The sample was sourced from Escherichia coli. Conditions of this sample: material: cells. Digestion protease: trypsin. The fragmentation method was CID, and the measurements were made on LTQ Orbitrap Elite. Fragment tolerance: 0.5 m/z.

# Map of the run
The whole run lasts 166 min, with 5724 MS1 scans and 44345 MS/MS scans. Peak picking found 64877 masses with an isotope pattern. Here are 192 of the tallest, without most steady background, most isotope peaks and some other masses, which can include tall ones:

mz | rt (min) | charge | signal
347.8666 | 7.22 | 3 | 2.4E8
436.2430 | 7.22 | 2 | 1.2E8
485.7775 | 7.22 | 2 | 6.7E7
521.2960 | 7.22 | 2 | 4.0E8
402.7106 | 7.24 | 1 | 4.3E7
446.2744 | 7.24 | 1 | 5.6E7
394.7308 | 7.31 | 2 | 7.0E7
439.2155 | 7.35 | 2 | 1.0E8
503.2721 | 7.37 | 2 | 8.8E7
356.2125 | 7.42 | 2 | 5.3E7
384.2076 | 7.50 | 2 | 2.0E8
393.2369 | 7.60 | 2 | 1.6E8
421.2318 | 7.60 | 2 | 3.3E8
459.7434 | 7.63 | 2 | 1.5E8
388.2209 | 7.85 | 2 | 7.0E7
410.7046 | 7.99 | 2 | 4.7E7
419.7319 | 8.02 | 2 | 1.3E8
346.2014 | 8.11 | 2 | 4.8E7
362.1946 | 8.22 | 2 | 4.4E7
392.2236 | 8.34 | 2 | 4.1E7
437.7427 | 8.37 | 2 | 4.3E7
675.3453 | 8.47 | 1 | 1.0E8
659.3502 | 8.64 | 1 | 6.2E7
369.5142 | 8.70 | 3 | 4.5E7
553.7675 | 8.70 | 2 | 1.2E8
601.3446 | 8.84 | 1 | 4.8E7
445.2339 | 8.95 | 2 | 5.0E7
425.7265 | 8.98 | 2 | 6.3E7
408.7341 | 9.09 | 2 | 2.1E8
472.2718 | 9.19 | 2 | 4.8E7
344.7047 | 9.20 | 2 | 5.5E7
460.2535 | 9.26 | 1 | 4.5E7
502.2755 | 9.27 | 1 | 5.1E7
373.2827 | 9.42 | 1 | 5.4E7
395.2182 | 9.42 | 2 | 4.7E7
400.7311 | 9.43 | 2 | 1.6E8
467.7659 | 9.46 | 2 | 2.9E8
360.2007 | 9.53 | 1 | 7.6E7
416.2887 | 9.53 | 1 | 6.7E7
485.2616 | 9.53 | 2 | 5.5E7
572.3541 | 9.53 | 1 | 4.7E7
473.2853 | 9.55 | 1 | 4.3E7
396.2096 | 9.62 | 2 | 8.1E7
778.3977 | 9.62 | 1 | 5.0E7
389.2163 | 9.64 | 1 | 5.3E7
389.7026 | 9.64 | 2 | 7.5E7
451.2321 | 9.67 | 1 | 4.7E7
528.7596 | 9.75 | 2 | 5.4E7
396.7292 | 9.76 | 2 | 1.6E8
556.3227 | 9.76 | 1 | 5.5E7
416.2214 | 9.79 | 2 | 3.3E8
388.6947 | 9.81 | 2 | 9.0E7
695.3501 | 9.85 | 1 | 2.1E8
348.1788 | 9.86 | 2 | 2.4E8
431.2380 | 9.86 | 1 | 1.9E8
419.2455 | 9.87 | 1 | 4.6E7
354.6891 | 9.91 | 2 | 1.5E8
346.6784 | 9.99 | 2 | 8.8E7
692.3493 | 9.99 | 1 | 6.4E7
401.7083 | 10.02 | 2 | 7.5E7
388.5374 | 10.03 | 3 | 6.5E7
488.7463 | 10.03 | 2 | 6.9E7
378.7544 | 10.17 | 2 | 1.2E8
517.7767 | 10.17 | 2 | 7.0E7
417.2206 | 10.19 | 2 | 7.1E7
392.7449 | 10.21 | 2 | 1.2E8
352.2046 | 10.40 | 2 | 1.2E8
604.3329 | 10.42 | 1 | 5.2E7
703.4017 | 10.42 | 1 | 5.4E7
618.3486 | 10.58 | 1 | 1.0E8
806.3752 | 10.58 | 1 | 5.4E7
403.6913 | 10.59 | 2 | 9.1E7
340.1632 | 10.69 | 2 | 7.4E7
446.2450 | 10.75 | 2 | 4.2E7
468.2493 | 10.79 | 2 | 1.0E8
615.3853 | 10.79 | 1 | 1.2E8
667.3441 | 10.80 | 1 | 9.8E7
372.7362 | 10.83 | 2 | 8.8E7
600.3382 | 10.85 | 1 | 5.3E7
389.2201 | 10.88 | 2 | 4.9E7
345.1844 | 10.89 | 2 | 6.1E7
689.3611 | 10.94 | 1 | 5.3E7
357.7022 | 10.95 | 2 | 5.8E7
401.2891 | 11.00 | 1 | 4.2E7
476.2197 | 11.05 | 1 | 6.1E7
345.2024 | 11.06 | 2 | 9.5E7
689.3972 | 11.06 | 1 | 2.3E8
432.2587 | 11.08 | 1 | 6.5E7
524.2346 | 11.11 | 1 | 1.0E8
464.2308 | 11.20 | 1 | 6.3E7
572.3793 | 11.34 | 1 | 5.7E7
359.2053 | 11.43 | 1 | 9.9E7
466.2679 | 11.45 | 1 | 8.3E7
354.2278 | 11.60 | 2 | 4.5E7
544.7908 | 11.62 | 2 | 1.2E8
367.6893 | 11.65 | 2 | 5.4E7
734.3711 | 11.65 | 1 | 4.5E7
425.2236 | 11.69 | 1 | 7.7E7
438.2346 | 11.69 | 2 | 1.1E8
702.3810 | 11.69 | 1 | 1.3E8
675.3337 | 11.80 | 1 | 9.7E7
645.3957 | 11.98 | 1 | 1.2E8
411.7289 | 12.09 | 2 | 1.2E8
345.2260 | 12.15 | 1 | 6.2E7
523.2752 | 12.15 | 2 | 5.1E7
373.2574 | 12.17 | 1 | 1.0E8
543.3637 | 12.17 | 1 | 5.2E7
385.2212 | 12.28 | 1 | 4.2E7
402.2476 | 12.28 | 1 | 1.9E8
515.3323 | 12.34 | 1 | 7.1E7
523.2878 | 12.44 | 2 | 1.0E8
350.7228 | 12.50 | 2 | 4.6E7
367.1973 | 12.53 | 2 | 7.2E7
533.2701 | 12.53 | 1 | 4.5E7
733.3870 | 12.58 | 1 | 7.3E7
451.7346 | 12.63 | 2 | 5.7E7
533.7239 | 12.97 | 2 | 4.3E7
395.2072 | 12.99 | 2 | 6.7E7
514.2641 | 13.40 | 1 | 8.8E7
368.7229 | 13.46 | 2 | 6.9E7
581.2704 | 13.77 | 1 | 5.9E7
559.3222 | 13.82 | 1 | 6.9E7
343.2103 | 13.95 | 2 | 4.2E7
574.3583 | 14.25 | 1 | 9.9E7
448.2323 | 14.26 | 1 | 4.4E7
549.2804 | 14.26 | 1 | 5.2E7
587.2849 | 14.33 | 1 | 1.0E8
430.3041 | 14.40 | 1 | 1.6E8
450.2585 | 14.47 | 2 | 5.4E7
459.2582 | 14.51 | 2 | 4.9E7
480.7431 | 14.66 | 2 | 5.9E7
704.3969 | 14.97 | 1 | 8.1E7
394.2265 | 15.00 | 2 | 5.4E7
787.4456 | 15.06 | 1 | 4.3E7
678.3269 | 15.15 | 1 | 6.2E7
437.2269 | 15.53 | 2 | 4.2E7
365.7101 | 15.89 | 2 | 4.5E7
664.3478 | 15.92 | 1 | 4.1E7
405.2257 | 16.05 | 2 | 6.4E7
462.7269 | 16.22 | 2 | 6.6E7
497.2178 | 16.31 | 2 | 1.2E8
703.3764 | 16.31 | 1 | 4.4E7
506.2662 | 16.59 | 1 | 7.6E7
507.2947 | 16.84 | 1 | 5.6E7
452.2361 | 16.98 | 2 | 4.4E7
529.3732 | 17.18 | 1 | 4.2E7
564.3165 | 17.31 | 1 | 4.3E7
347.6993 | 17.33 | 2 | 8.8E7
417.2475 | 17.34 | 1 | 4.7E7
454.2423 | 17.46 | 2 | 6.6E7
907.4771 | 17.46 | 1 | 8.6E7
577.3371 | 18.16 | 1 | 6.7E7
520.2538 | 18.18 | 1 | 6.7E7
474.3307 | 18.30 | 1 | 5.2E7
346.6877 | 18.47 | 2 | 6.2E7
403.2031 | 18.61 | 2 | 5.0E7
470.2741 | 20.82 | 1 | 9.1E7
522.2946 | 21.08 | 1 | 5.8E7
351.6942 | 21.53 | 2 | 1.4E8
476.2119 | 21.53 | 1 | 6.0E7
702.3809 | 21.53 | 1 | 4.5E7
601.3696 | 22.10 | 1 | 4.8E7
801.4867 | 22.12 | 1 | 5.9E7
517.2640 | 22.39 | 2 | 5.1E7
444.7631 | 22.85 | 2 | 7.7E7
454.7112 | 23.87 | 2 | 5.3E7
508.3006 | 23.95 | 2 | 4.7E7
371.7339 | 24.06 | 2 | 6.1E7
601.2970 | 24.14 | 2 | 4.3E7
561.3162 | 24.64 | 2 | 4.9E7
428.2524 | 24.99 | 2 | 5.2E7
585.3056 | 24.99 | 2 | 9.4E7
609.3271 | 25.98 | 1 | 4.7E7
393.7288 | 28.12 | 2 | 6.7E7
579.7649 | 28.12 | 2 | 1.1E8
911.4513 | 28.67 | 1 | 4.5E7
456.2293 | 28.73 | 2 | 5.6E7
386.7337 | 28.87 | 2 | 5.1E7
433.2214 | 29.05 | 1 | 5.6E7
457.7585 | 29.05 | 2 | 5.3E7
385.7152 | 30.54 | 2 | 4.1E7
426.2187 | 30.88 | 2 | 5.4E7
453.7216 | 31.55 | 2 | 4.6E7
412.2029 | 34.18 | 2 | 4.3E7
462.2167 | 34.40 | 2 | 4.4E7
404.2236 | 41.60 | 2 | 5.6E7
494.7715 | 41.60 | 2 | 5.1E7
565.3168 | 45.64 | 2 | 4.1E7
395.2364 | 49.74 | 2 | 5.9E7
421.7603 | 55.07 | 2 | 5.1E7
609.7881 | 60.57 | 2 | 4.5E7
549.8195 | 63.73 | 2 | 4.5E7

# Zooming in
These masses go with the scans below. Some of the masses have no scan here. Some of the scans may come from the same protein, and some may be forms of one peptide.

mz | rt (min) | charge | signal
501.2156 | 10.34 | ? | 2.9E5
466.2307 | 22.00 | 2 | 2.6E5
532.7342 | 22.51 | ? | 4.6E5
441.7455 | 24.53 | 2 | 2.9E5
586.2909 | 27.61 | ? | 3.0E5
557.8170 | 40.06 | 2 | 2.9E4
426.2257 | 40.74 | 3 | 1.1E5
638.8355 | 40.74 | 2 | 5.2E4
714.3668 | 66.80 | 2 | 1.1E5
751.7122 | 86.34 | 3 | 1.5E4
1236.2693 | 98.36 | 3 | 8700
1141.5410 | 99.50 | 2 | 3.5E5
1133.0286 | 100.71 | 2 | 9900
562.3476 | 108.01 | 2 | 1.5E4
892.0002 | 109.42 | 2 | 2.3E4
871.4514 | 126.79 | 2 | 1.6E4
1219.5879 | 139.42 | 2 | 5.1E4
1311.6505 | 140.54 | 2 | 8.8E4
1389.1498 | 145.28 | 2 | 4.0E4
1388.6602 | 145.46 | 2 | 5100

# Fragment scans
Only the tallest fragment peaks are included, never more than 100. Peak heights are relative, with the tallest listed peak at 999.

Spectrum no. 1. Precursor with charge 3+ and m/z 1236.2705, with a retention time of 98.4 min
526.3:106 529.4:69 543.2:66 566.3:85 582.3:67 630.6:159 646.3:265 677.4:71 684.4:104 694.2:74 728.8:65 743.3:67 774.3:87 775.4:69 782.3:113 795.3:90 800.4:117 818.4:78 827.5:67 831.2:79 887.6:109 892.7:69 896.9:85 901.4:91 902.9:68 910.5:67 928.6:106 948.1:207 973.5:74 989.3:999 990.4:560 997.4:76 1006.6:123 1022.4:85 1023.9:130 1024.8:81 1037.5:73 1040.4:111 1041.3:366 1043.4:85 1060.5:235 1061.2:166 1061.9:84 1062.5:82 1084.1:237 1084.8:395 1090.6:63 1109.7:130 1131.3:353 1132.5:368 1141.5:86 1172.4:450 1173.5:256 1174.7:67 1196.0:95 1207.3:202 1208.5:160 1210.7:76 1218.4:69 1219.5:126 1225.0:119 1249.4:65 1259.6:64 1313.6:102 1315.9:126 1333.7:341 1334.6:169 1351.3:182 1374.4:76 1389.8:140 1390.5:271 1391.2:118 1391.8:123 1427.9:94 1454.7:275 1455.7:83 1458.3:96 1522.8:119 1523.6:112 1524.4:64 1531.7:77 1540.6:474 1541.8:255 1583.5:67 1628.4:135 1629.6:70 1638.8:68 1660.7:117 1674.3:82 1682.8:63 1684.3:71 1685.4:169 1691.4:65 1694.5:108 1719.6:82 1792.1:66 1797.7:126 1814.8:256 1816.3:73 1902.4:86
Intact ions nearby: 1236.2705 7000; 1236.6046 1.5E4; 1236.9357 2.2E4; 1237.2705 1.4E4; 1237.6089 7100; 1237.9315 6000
Fragment ions: 646.3 [y5]; 774.3 [y6]; 989.3 [y8]; 1060.5 [y9]; 1131.3 [y10]; 566.3 [y10^2]; 1259.6 [y11]; 694.2 [y12^2]; 1040.4 [y19^2]; 1084.1 [y20^2]; 1333.7 [y25^2]; 1390.5 [y26^2]; 1682.8 [y32^2]; 543.2 [b5]; 800.4 [b8]; 1041.3 [b10]; 1313.6 [b13]; 1540.6 [b15]; 1043.4 [y9-NH3]; 782.3 [b8-H2O]; 910.5 [b9-H2O]; 1458.3 [b29-H2O^2]; 990.4 [y8+i]; 1541.8 [b15+i]
Proposed peptide: TQLAESGIQLGQSNISGESFSGQQQAASQQQQSQR
Estimated confidence: 99%
From: Flagellar hook-length control protein (fliK, P52614)

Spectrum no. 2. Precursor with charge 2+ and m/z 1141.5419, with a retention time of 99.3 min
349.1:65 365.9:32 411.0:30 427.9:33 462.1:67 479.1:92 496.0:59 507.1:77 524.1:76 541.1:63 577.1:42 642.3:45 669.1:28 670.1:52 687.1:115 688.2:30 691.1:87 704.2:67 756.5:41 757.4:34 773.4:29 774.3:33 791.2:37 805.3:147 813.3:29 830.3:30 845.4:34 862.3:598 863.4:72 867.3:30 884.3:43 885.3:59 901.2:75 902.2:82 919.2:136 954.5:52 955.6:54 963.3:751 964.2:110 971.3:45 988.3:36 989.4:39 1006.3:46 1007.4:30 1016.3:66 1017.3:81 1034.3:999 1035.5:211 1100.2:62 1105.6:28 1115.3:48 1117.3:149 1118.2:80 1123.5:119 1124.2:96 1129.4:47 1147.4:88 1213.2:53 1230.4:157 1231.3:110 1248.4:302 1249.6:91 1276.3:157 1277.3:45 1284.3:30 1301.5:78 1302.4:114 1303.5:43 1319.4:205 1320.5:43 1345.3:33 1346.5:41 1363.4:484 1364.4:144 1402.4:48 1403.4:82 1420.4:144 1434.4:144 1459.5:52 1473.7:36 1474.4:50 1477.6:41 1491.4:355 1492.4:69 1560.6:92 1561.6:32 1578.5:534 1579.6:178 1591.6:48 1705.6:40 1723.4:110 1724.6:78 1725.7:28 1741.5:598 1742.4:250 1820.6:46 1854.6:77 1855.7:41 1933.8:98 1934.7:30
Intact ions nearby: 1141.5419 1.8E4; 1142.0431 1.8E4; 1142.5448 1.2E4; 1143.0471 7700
Fragment ions: 349.1 [y3]; 462.1 [y4]; 577.1 [y5]; 691.1 [y6]; 805.3 [y7]; 862.3 [y8]; 963.3 [y9]; 1034.3 [y10]; 1147.4 [y11]; 1276.3 [y12]; 1363.4 [y13]; 1434.4 [y14]; 1491.4 [y15]; 1578.5 [y16]; 1741.5 [y17]; 1854.6 [y18]; 427.9 [b5]; 541.1 [b6]; 704.2 [b7]; 791.2 [b8]; 919.2 [b10]; 1006.3 [b11]; 1248.4 [b13]; 1319.4 [b14]; 1420.4 [b15]; 1477.6 [b16]; 1591.6 [b17]; 1705.6 [b18]; 1820.6 [b19]; 1933.8 [b20]; 1016.3 [y10-H2O]; 1017.3 [y10-NH3]; 1129.4 [y11-H2O]; 1345.3 [y13-H2O]; 1474.4 [y15-NH3]; 1560.6 [y16-H2O]; 411.0 [b5-NH3]; 524.1 [b6-NH3]; 687.1 [b7-NH3]; 830.3 [b9-H2O]; 901.2 [b10-H2O]; 902.2 [b10-NH3]; 988.3 [b11-H2O]; 1117.3 [b12-H2O]; 1230.4 [b13-H2O]; 1301.5 [b14-H2O]; 1302.4 [b14-NH3]; 1402.4 [b15-H2O]; 1403.4 [b15-NH3]; 1459.5 [b16-H2O]; 688.2 [b7-NH3+i]; 863.4 [y8+i]; 964.2 [y9+i]; 1007.4 [b11+i]; 1277.3 [y12+i]; 1303.5 [b14-NH3+i]; 1320.5 [b14+i]; 1364.4 [y13+i]; 1492.4 [y15+i]; 1579.6 [y16+i]; 1742.4 [y17+i]; 1855.7 [y18+i]; 1934.7 [b20+i]
Proposed peptide: NGANAIYSGASEIATGNNDLSSR
Estimated confidence: 99%
From: Methyl-accepting chemotaxis protein I (tsr, P02942)

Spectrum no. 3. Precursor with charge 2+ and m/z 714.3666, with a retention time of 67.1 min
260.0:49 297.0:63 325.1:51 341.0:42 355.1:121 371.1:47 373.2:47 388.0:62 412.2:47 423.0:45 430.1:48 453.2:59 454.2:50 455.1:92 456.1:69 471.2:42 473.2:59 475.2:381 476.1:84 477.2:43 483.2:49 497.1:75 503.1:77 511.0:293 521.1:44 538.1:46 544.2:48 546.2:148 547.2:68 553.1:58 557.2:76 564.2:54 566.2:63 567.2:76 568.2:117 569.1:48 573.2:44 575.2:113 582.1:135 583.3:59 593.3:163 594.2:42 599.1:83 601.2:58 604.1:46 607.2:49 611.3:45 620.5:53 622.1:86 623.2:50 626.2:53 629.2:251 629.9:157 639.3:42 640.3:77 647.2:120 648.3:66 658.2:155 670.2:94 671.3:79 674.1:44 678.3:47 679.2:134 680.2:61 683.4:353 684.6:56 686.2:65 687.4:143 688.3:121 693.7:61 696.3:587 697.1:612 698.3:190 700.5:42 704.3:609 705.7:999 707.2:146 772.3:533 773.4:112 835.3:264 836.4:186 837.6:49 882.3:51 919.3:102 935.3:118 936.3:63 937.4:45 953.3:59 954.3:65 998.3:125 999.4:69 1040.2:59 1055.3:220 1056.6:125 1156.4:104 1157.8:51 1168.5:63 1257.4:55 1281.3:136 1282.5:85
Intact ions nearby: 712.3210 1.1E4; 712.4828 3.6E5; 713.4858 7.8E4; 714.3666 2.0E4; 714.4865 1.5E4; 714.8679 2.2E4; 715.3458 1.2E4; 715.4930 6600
Fragment ions: 260.0 [y2]; 475.2 [y4]; 546.2 [y5]; 647.2 [y6]; 704.3 [y7]; 835.3 [y8]; 998.3 [y9]; 1055.3 [y10]; 1156.4 [y11]; 679.2 [y13^2]; 373.2 [b4]; 430.1 [b5]; 593.3 [b6]; 882.3 [b9]; 953.3 [b10]; 1168.5 [b12]; 371.1 [y3-NH3]; 686.2 [y7-H2O]; 355.1 [b4-H2O]; 412.2 [b5-H2O]; 575.2 [b6-H2O]; 935.3 [b10-H2O]; 696.3 [a7]; 629.2 [y12^2 or y6-H2O]; 705.7 [precursor-H2O^2]; 476.1 [y4+i]; 547.2 [y5+i]; 594.2 [b6+i]; 648.3 [y6+i]; 936.3 [b10-H2O+i]; 999.4 [y9+i]
Proposed peptide: AVTTGYMGTASQIK
Estimated confidence: 99%
From: Pyridoxine/pyridoxal/pyridoxamine kinase (pdxK, P40191)

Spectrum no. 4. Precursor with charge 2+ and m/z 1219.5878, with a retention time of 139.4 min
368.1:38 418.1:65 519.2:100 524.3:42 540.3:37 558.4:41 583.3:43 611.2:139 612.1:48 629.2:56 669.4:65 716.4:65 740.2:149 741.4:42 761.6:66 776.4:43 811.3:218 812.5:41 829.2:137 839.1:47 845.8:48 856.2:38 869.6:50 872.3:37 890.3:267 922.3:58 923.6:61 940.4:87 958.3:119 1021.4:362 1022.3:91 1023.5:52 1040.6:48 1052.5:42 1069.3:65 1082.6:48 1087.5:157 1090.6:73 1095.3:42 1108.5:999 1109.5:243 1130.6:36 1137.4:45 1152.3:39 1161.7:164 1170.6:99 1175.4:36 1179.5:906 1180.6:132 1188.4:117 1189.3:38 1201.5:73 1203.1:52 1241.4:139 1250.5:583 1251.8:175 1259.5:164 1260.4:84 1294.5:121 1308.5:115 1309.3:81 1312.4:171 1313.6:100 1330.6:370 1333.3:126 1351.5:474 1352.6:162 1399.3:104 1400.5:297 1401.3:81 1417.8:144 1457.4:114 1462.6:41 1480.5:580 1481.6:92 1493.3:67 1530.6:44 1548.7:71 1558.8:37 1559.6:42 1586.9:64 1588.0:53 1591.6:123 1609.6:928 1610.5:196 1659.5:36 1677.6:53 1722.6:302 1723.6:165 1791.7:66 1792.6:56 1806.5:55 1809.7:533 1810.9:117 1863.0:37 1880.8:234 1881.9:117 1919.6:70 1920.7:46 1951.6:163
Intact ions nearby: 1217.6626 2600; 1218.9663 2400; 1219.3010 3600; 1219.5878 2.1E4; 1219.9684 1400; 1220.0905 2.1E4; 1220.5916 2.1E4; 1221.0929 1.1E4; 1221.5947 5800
Fragment ions: 418.1 [y4]; 519.2 [y5]; 890.3 [y8]; 1021.4 [y9]; 1108.5 [y10]; 1179.5 [y11]; 1250.5 [y12]; 1351.5 [y13]; 1480.5 [y14]; 1609.6 [y15]; 1722.6 [y16]; 1809.7 [y17]; 1880.8 [y18]; 1040.6 [y20^2]; 629.2 [b6]; 829.2 [b8]; 958.3 [b9]; 1087.5 [b10]; 1188.4 [b11]; 1259.5 [b12]; 1330.6 [b13]; 1548.7 [b15]; 1677.6 [b16]; 1806.5 [b17]; 1919.6 [b18]; 872.3 [y8-H2O]; 1462.6 [y14-H2O]; 1591.6 [y15-H2O]; 1791.7 [y17-H2O]; 611.2 [b6-H2O]; 811.3 [b8-H2O]; 940.4 [b9-H2O]; 1069.3 [b10-H2O]; 1241.4 [b12-H2O]; 1312.4 [b13-H2O]; 1400.5 [b14-NH3]; 1530.6 [b15-H2O]; 1659.5 [b16-H2O]; 812.5 [b8-H2O+i]; 1022.3 [y9+i]; 1109.5 [y10+i]; 1180.6 [y11+i]; 1189.3 [b11+i]; 1260.4 [b12+i]; 1352.6 [y13+i]; 1401.3 [b14-NH3+i]; 1481.6 [y14+i]; 1610.5 [y15+i]; 1723.6 [y16+i]; 1792.6 [y17-H2O+i]; 1810.9 [y17+i]; 1881.9 [y18+i]; 1920.7 [b18+i]
Proposed peptide: TEQQAASLEETAASMEQ(deam)LTATVK
Estimated confidence: 99%
From: Methyl-accepting chemotaxis protein I (tsr, P02942)

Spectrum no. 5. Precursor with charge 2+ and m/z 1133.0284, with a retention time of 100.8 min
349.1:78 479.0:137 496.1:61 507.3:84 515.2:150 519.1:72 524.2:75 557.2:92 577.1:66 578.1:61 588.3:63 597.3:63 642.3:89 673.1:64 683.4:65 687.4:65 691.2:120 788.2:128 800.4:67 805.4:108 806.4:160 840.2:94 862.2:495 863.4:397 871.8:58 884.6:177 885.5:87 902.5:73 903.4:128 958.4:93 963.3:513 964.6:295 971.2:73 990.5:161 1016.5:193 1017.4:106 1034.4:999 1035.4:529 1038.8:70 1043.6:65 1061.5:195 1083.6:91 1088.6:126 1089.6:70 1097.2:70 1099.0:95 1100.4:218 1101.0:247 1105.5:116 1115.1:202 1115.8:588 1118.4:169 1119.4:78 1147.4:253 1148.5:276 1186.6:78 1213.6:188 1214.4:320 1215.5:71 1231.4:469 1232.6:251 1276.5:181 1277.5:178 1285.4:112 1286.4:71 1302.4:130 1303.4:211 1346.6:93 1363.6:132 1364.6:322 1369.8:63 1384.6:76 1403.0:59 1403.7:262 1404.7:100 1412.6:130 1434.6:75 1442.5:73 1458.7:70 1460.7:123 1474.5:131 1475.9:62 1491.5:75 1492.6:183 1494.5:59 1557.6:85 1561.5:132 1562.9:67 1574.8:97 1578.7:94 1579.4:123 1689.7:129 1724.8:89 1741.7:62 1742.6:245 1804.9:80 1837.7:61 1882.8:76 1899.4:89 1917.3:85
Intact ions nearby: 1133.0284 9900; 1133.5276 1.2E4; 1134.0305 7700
Fragment ions: 349.1 [y3]; 577.1 [y5]; 691.2 [y6]; 805.4 [y7]; 862.2 [y8]; 963.3 [y9]; 1034.4 [y10]; 1147.4 [y11]; 1276.5 [y12]; 1363.6 [y13]; 1434.6 [y14]; 1491.5 [y15]; 1578.7 [y16]; 1741.7 [y17]; 524.2 [b6]; 687.4 [b7]; 902.5 [b10]; 1118.4 [b12]; 1231.4 [b13]; 1302.4 [b14]; 1403.7 [b15]; 1460.7 [b16]; 1574.8 [b17]; 788.2 [y7-NH3]; 1474.5 [y15-NH3]; 1837.7 [y18-NH3]; 507.3 [b6-NH3]; 971.2 [b11-H2O]; 1100.4 [b12-H2O]; 1214.4 [b13-NH3]; 1285.4 [b14-NH3]; 1442.5 [b16-H2O]; 1557.6 [b17-NH3]; 496.1 [a6]; 1035.4 [y10+i]; 1119.4 [b12+i]; 1215.5 [b13-NH3+i]; 1277.5 [y12+i]; 1286.4 [b14-NH3+i]; 1404.7 [b15+i]
Proposed peptide: N(-nh3)GANAIYSGASEIATGNNDLSSR
Estimated confidence: 35%
Other possibilities: NGAN(-nh3)AIYSGASEIATGNNDLSSR - 35%; something else - 30%
The fragments leave the site open.
From: Methyl-accepting chemotaxis protein I (tsr, P02942), if the peptide is right

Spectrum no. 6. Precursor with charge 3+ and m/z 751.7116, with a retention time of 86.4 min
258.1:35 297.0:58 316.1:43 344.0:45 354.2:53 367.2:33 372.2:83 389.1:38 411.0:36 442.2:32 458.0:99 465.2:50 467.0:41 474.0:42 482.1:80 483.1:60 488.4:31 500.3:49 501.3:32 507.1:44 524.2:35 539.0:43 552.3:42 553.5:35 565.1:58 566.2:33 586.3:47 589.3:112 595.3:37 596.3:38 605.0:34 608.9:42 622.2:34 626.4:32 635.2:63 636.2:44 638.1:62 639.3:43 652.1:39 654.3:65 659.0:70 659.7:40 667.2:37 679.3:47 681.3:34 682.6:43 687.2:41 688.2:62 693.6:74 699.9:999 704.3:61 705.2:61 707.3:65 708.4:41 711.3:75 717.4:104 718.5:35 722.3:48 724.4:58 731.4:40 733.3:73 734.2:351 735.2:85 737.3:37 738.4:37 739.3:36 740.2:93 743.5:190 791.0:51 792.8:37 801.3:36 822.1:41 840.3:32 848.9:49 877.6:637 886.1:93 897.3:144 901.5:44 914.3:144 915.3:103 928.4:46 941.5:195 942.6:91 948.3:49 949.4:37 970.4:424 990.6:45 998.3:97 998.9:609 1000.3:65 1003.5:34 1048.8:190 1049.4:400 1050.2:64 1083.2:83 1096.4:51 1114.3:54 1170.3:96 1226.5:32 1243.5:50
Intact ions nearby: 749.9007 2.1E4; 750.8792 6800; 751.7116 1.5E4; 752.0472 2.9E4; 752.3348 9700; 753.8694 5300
Fragment ions: 488.4 [y4]; 589.3 [y5]; 704.3 [y6]; 914.3 [y8]; 458.0 [y8^2]; 877.6 [y16^2]; 941.5 [y17^2]; 970.4 [y18^2]; 998.9 [y19^2]; 1049.4 [y20^2]; 699.9 [y20^3]; 372.2 [b5]; 500.3 [b6]; 915.3 [y8+i]
Proposed peptide: GVTGGQGDFFASSQPLDTNVKK
Estimated confidence: 99%
From: RNase E specificity factor CsrD (csrD, P13518)

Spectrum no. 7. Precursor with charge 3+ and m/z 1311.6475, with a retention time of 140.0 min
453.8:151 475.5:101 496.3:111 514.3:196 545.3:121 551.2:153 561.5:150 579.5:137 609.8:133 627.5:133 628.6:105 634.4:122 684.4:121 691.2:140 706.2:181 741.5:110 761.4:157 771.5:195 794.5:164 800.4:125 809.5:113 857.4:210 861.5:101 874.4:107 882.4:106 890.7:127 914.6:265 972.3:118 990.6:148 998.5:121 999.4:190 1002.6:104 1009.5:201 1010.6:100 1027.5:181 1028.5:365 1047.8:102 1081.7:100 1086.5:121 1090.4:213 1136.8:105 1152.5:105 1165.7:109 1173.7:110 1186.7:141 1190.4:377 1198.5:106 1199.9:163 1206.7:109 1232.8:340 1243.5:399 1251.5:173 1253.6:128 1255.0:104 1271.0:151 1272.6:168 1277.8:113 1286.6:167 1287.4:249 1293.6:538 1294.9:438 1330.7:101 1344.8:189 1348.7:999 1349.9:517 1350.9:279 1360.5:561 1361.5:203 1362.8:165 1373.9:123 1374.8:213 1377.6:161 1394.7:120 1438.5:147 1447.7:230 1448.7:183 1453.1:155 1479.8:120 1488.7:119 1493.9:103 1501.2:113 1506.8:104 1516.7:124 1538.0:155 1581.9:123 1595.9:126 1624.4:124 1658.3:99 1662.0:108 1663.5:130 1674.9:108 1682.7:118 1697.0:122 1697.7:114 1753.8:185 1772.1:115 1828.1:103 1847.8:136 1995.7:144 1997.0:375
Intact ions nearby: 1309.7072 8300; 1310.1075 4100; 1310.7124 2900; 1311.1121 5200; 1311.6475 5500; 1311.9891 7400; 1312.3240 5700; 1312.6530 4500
Fragment ions: 1251.5 [y11]; 1348.7 [y12]; 1199.9 [y22^2]; 1286.6 [y24^2]; 1453.1 [y27^2]; 1027.5 [b11]; 1190.4 [b12]; 1360.5 [b14]; 1330.7 [y12-H2O]; 1009.5 [b11-H2O]; 1516.7 [b16-H2O]; 1243.5 [y23^2 or b25^2]; 1447.7 [y13 or b15]; 1010.6 [b11-H2O+i]; 1349.9 [y12+i]; 1361.5 [b14+i]
Proposed peptide: NQAAAMGGNVIYGISSPSQGM(ox)LSSFVPTDSQIIGQVYK picked at isotope +1
Estimated confidence: 20%
Other possibilities: NQAAAMGGNVIYGISSPSQGM(ox)LSSFVPTDSQIIGQ(deam)VYK - 15%; NQAAAMGGNVIYGISSPSQGM(ox)LSSFVPTDSQ(deam)IIGQVYK - 10%; something else - 55%
From: Uncharacterized protein YjeI (yjeI, P0AF70), if the peptide is right

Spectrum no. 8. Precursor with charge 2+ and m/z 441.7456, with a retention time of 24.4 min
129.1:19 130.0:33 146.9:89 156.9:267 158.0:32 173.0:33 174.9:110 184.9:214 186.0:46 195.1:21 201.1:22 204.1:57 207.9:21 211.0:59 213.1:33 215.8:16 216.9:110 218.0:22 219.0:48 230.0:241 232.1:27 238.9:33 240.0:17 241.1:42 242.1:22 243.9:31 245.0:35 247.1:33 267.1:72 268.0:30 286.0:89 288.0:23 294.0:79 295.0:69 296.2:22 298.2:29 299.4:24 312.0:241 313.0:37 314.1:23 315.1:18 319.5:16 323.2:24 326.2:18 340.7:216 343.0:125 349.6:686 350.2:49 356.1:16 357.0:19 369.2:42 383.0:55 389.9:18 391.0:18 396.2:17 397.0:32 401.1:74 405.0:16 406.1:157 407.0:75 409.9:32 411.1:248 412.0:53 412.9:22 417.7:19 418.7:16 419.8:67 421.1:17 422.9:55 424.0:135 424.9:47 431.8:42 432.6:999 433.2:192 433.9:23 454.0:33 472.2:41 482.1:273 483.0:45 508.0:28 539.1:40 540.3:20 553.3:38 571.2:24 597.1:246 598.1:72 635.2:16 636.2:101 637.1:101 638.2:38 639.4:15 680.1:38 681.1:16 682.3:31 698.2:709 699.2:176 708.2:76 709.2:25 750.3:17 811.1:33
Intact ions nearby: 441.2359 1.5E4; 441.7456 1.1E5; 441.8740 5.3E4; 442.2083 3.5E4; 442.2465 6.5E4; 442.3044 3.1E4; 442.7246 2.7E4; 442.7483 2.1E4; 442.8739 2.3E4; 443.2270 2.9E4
Fragment ions: 174.9 [y1]; 312.0 [y2]; 411.1 [y3]; 482.1 [y4]; 597.1 [y5]; 698.2 [y6]; 349.6 [y6^2]; 406.1 [y7^2]; 184.9 [b2]; 286.0 [b3]; 401.1 [b4]; 472.2 [b5]; 571.2 [b6]; 708.2 [b7]; 294.0 [y2-H2O]; 340.7 [y6-H2O^2]; 383.0 [b4-H2O]; 454.0 [b5-H2O]; 156.9 [a2 or y1-H2O]; 432.6 [precursor-H2O^2]; 412.0 [y3+i]; 483.0 [y4+i]; 598.1 [y5+i]; 699.2 [y6+i]; 709.2 [b7+i]
Proposed peptide: ALTDAVHR
Estimated confidence: 99%
From: Pyridoxine/pyridoxal/pyridoxamine kinase (pdxK, P40191)

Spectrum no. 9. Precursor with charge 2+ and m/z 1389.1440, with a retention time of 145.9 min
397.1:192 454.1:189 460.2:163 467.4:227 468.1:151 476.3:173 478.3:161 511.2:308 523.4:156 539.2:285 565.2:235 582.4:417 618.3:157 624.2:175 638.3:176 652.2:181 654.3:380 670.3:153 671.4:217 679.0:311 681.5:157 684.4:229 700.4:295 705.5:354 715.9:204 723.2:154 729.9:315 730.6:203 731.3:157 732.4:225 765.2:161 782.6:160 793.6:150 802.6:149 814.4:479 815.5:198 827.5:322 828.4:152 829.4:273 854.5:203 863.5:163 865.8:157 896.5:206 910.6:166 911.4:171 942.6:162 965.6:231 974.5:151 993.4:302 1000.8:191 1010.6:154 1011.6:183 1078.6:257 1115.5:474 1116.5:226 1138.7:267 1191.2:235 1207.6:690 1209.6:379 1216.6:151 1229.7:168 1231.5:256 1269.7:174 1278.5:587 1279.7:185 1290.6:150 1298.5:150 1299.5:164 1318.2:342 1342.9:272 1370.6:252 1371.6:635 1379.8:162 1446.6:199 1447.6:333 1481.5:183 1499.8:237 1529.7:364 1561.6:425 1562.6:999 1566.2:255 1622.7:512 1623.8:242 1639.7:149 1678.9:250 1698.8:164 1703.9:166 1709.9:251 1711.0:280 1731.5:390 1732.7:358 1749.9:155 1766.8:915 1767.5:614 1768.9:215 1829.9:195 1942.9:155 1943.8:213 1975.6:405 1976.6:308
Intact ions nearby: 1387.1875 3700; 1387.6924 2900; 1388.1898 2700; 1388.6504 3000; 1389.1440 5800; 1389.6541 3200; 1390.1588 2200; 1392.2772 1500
Fragment ions: 460.2 [y4]; 618.3 [y6]; 705.5 [y7]; 965.6 [y9]; 1078.6 [y10]; 1207.6 [y11]; 1278.5 [y12]; 1622.7 [y16]; 1709.9 [y17]; 1766.8 [y18]; 1299.5 [b12]; 1943.8 [b18]; 652.2 [b5-NH3]; 993.4 [b8-H2O]; 1481.5 [b14-H2O]; 1379.8 [precursor-H2O^2]; 1279.7 [y12+i]; 1623.8 [y16+i]; 1711.0 [y17+i]
Proposed peptide: YMMDQN(deam)NIGSGSTVAELMESASISLK
Estimated confidence: 35%
Other possibilities: YMMDQNN(deam)IGSGSTVAELMESASISLK - 30%; YMMDQ(deam)NNIGSGSTVAELMESASISLK - 20%
The fragments leave the site open.
From: Methyl-accepting chemotaxis protein I (tsr, P02942)

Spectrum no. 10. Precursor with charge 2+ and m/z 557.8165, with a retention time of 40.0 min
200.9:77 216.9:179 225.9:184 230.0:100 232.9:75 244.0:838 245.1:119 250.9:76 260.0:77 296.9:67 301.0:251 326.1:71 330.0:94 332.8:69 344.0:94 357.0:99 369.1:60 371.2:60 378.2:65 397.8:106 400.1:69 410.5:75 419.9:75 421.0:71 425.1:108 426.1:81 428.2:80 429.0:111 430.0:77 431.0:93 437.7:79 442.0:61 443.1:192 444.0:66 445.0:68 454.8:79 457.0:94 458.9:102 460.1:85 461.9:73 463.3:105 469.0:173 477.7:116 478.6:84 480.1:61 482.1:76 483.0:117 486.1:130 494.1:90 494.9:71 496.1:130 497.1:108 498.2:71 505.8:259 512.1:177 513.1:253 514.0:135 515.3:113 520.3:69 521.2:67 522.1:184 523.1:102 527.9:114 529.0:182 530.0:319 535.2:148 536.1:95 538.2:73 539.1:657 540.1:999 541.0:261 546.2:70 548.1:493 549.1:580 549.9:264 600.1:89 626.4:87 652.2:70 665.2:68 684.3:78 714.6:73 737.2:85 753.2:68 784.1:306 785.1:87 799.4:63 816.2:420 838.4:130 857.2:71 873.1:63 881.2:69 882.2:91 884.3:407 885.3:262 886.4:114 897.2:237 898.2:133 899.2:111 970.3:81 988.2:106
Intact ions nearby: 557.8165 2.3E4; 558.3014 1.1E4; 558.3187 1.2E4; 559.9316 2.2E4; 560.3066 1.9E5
Fragment ions: -
Proposed peptide: no reliable match

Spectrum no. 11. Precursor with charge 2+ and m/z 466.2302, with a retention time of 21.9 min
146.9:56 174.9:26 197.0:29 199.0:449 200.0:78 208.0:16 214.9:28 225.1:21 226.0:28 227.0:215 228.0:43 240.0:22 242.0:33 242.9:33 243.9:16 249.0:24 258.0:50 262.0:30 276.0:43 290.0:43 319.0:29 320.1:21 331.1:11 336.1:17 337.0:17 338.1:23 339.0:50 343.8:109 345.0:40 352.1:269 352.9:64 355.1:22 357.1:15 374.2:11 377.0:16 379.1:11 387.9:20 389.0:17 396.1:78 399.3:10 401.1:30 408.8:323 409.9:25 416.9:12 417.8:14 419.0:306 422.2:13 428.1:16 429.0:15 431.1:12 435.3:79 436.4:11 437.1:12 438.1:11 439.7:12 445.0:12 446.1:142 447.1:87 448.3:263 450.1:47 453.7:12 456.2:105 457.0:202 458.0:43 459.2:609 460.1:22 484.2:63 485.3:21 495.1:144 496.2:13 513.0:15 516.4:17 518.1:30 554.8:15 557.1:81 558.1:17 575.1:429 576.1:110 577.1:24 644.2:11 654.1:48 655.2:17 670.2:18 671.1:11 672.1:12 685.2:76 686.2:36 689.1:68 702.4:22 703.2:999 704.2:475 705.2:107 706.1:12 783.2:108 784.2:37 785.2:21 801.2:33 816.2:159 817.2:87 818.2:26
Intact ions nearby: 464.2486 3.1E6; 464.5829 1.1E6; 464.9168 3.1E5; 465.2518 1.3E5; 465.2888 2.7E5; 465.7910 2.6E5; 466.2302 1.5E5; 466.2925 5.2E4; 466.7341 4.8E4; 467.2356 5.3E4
Fragment ions: 419.0 [y3]; 575.1 [y5]; 557.1 [y5-H2O]; 225.1 [b2-H2O]; 495.1 [b5-H2O]; 457.0 [precursor-H2O^2]; 558.1 [y5-H2O+i]; 576.1 [y5+i]
Proposed peptide: EINGVEDR
Estimated confidence: 99%
From: Chromosomal replication initiator protein DnaA (dnaA, P03004)

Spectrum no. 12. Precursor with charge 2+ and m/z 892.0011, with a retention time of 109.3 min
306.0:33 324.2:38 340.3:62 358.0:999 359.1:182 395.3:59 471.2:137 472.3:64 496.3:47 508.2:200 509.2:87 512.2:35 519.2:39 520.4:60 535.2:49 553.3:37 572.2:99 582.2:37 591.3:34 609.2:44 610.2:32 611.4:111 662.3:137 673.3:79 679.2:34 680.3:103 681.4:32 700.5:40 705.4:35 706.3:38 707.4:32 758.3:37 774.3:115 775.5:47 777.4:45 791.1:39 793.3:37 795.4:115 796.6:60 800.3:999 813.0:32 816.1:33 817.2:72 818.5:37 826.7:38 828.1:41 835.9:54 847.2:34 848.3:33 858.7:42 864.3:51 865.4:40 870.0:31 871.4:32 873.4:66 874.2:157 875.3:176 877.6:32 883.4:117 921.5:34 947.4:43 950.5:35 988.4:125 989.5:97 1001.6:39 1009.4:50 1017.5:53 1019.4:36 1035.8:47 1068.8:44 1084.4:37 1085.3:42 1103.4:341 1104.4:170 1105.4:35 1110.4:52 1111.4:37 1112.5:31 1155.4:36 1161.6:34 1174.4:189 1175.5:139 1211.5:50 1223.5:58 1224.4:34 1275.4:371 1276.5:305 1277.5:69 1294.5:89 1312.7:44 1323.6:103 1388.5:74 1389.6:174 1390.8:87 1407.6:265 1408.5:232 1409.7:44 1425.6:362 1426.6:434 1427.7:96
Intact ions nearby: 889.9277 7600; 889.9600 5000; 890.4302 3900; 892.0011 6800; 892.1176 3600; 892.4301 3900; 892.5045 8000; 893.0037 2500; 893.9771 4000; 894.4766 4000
Fragment ions: 358.0 [y4]; 471.2 [y5]; 572.2 [y6]; 673.3 [y7]; 774.3 [y8]; 988.4 [y10]; 1103.4 [y11]; 1174.4 [y12]; 1275.4 [y13]; 1388.5 [y14]; 800.3 [y16^2]; 395.3 [b4]; 508.2 [b5]; 680.3 [b7]; 795.4 [b8]; 1009.4 [b10]; 1110.4 [b11]; 1211.5 [b12]; 1312.7 [b13]; 1425.6 [b14]; 1085.3 [y11-H2O]; 591.3 [b6-H2O]; 662.3 [b7-H2O]; 777.4 [b8-H2O]; 1294.5 [b13-H2O]; 1407.6 [b14-H2O]; 359.1 [y4+i]; 509.2 [b5+i]; 681.4 [b7+i]; 775.5 [y8+i]; 989.5 [y10+i]; 1104.4 [y11+i]; 1111.4 [b11+i]; 1175.5 [y12+i]; 1276.5 [y13+i]; 1408.5 [b14-H2O+i]
Proposed peptide: LAPLITADVDTTTLPGGK
Estimated confidence: 99%
From: Flagellar hook-length control protein (fliK, P52614)

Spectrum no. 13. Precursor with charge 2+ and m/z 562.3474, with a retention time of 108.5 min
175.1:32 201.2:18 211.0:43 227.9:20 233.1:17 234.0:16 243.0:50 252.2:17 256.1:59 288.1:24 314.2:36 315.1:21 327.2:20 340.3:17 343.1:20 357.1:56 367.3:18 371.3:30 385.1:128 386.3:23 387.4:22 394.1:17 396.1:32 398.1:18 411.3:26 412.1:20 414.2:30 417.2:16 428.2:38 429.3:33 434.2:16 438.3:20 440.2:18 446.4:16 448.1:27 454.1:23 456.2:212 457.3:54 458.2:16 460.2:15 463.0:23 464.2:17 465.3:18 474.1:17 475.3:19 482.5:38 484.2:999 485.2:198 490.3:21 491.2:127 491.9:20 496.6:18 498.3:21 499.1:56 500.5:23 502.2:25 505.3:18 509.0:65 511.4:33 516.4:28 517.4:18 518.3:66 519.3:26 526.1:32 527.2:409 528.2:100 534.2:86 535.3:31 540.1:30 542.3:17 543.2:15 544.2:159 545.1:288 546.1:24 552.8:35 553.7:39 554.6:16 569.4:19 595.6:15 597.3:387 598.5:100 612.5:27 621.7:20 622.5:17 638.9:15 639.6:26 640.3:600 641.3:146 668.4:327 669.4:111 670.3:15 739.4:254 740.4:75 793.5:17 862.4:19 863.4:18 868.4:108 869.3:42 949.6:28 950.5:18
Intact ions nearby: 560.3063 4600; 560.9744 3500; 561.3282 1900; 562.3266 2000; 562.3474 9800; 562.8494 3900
Fragment ions: 175.1 [y1]; 288.1 [y2]; 484.2 [y4]; 597.3 [y5]; 668.4 [y6]; 739.4 [y7]; 868.4 [y8]; 491.2 [y9^2]; 256.1 [b3]; 385.1 [b4]; 456.2 [b5]; 527.2 [b6]; 640.3 [b7]; 949.6 [b10]; 357.1 [a4]; 386.3 [b4+i]; 457.3 [b5+i]; 485.2 [y4+i]; 528.2 [b6+i]; 598.5 [y5+i]; 641.3 [b7+i]; 669.4 [y6+i]; 740.4 [y7+i]; 869.3 [y8+i]; 950.5 [b10+i]
Proposed peptide: AALEAALPVLR
Estimated confidence: 99%
From: Flagellar hook-length control protein (fliK, P52614)

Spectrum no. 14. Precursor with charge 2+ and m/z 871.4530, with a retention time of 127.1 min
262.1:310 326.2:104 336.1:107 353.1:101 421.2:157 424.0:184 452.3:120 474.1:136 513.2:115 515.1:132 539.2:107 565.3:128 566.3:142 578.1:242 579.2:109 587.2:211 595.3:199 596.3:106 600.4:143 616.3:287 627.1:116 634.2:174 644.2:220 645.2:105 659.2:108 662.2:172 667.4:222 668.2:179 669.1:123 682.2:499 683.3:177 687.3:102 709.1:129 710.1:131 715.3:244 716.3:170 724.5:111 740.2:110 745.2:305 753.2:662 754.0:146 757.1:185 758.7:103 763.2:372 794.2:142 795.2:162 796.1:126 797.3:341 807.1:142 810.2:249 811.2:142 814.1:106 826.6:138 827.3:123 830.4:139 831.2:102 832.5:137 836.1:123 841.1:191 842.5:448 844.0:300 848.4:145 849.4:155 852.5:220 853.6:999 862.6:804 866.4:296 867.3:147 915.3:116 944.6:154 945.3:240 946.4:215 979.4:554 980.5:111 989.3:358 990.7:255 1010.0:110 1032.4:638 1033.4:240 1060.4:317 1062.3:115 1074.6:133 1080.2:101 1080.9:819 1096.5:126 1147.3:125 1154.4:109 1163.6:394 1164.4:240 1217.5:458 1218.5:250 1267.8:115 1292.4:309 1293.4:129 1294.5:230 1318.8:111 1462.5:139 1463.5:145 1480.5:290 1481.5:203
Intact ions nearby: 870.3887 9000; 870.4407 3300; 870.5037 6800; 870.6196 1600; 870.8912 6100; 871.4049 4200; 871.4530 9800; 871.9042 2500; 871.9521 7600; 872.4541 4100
Fragment ions: 262.1 [y2]; 682.2 [y6]; 753.2 [y7]; 866.4 [y8]; 979.4 [y9]; 1217.5 [y11]; 353.1 [b4]; 424.0 [b5]; 662.2 [b7]; 763.2 [b8]; 989.3 [b10]; 1060.4 [b11]; 1480.5 [b15]; 578.1 [y5-NH3]; 336.1 [b4-NH3]; 644.2 [b7-H2O]; 745.2 [b8-H2O]; 1462.5 [b15-H2O]; 634.2 [a7]; 862.6 [precursor-H2O^2]; 579.2 [y5-NH3+i]; 683.3 [y6+i]; 867.3 [y8+i]; 980.5 [y9+i]; 1481.5 [b15+i]
Proposed peptide: (pyro)-QAGIATHTLIASAFDSR
Estimated confidence: 99%
From: Phosphoribosylglycinamide formyltransferase (purN, P08179)

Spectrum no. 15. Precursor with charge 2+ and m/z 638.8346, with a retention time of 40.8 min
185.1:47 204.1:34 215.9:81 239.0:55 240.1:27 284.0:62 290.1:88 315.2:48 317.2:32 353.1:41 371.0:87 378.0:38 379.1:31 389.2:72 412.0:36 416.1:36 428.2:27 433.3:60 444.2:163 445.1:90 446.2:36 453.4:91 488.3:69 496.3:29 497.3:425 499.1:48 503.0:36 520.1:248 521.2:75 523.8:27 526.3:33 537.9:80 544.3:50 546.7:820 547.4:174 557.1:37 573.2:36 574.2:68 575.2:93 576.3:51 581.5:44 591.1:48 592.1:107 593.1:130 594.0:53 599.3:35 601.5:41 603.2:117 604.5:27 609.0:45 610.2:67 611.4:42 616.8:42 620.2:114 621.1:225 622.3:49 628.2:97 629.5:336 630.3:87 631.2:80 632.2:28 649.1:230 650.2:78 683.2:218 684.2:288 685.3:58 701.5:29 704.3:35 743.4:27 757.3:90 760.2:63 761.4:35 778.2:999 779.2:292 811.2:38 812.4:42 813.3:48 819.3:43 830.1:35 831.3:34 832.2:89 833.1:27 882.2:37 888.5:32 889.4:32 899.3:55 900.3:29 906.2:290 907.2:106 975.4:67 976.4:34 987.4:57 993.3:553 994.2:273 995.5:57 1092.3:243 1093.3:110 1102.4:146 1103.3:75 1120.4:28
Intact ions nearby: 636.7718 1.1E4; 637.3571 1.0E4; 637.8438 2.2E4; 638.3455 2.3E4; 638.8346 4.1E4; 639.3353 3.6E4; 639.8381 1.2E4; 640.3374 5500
Fragment ions: 290.1 [y2]; 389.2 [y3]; 520.1 [y4]; 649.1 [y5]; 778.2 [y6]; 906.2 [y7]; 993.3 [y8]; 497.3 [y8^2]; 1092.3 [y9]; 546.7 [y9^2]; 603.2 [y10^2]; 185.1 [b2]; 284.0 [b3]; 371.0 [b4]; 499.1 [b5]; 628.2 [b6]; 757.3 [b7]; 987.4 [b9]; 1102.4 [b10]; 760.2 [y6-H2O]; 353.1 [b4-H2O]; 610.2 [b6-H2O]; 629.5 [precursor-H2O^2]; 521.2 [y4+i]; 650.2 [y5+i]; 779.2 [y6+i]; 907.2 [y7+i]; 994.2 [y8+i]; 1093.3 [y9+i]; 1103.3 [b10+i]
Proposed peptide: AIVSKEEMVDR
Estimated confidence: 99%
From: 2-methylisocitrate lyase (prpB, P77541)

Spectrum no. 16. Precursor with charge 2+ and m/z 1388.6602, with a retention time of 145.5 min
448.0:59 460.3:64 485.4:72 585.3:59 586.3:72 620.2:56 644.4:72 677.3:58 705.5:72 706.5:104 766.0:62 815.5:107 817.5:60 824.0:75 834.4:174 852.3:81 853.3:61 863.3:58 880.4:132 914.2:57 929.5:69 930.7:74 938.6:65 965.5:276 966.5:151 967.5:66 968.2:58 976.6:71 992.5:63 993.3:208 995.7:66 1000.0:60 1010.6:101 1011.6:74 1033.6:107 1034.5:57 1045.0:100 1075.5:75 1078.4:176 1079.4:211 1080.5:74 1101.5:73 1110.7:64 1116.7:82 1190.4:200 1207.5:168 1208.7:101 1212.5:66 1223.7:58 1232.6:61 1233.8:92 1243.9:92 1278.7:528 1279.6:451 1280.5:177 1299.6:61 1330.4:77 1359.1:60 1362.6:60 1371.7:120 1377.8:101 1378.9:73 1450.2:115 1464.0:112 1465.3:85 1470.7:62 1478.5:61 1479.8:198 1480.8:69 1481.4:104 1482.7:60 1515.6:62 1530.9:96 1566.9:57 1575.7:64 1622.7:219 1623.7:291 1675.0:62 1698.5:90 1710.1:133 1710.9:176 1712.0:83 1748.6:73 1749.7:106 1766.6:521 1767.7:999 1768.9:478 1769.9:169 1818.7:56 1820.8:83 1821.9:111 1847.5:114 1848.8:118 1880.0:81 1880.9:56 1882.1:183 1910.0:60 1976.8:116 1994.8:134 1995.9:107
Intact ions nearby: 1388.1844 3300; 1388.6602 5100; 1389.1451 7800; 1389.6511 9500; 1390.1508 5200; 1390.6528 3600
Fragment ions: 460.3 [y4]; 705.5 [y7]; 834.4 [y8]; 965.5 [y9]; 1078.4 [y10]; 1207.5 [y11]; 1278.7 [y12]; 1377.8 [y13]; 1622.7 [y16]; 1766.6 [y18]; 1880.0 [y19]; 1698.5 [b16]; 817.5 [y8-NH3]; 1190.4 [y11-NH3]; 1748.6 [y18-H2O]; 1749.7 [y18-NH3]; 766.0 [b6-NH3]; 880.4 [b7-NH3]; 992.5 [b8-H2O]; 993.3 [b8-NH3]; 1481.4 [b14-NH3]; 966.5 [y9+i]; 1279.6 [y12+i]; 1378.9 [y13+i]; 1880.9 [y19+i]
Proposed peptide: YMMDQNNIGSGSTVAELMESASISLK
Estimated confidence: 90%
From: Methyl-accepting chemotaxis protein I (tsr, P02942)

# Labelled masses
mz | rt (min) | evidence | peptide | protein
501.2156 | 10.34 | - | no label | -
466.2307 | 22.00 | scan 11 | EINGVEDR | dnaA
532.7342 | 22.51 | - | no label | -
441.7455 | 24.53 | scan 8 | ALTDAVHR | pdxK
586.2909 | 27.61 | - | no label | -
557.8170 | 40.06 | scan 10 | no label | -
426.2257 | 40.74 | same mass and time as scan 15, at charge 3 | AIVSKEEMVDR | prpB
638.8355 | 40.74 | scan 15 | AIVSKEEMVDR | prpB
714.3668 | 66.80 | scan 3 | AVTTGYMGTASQIK | pdxK
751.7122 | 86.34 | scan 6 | GVTGGQGDFFASSQPLDTNVKK | csrD
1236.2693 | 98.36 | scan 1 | TQLAESGIQLGQSNISGESFSGQQQAASQQQQSQR | fliK
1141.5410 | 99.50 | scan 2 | NGANAIYSGASEIATGNNDLSSR | tsr
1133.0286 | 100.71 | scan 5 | N(-nh3)GANAIYSGASEIATGNNDLSSR (only a guess) | tsr, if the peptide is right
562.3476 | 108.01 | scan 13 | AALEAALPVLR | fliK
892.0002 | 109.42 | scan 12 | LAPLITADVDTTTLPGGK | fliK
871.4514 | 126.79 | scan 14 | (pyro)-QAGIATHTLIASAFDSR | purN
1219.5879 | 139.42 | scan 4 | TEQQAASLEETAASMEQ(deam)LTATVK | tsr
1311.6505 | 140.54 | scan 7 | NQAAAMGGNVIYGISSPSQGM(ox)LSSFVPTDSQIIGQVYK picked at isotope +1 (only a guess) | yjeI, if the peptide is right
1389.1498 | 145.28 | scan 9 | YMMDQN(deam)NIGSGSTVAELMESASISLK (site uncertain) | tsr
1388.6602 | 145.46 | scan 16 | YMMDQNNIGSGSTVAELMESASISLK | tsr

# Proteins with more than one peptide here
- Scans 1, 12 and 13: 3 peptides of Flagellar hook-length control protein (fliK, P52614). These scans cover residues 4-21 and 295-340 of its 375 residues.
- Scans 2, 4, 9 and 16: 3 peptides of Methyl-accepting chemotaxis protein I (tsr, P02942). These scans cover residues 74-99 and 272-317 of its 551 residues. Scan 5 may belong here too.
- Scans 3 and 8: 2 peptides of Pyridoxine/pyridoxal/pyridoxamine kinase (pdxK, P40191). These scans cover residues 91-104 and 248-255 of its 283 residues.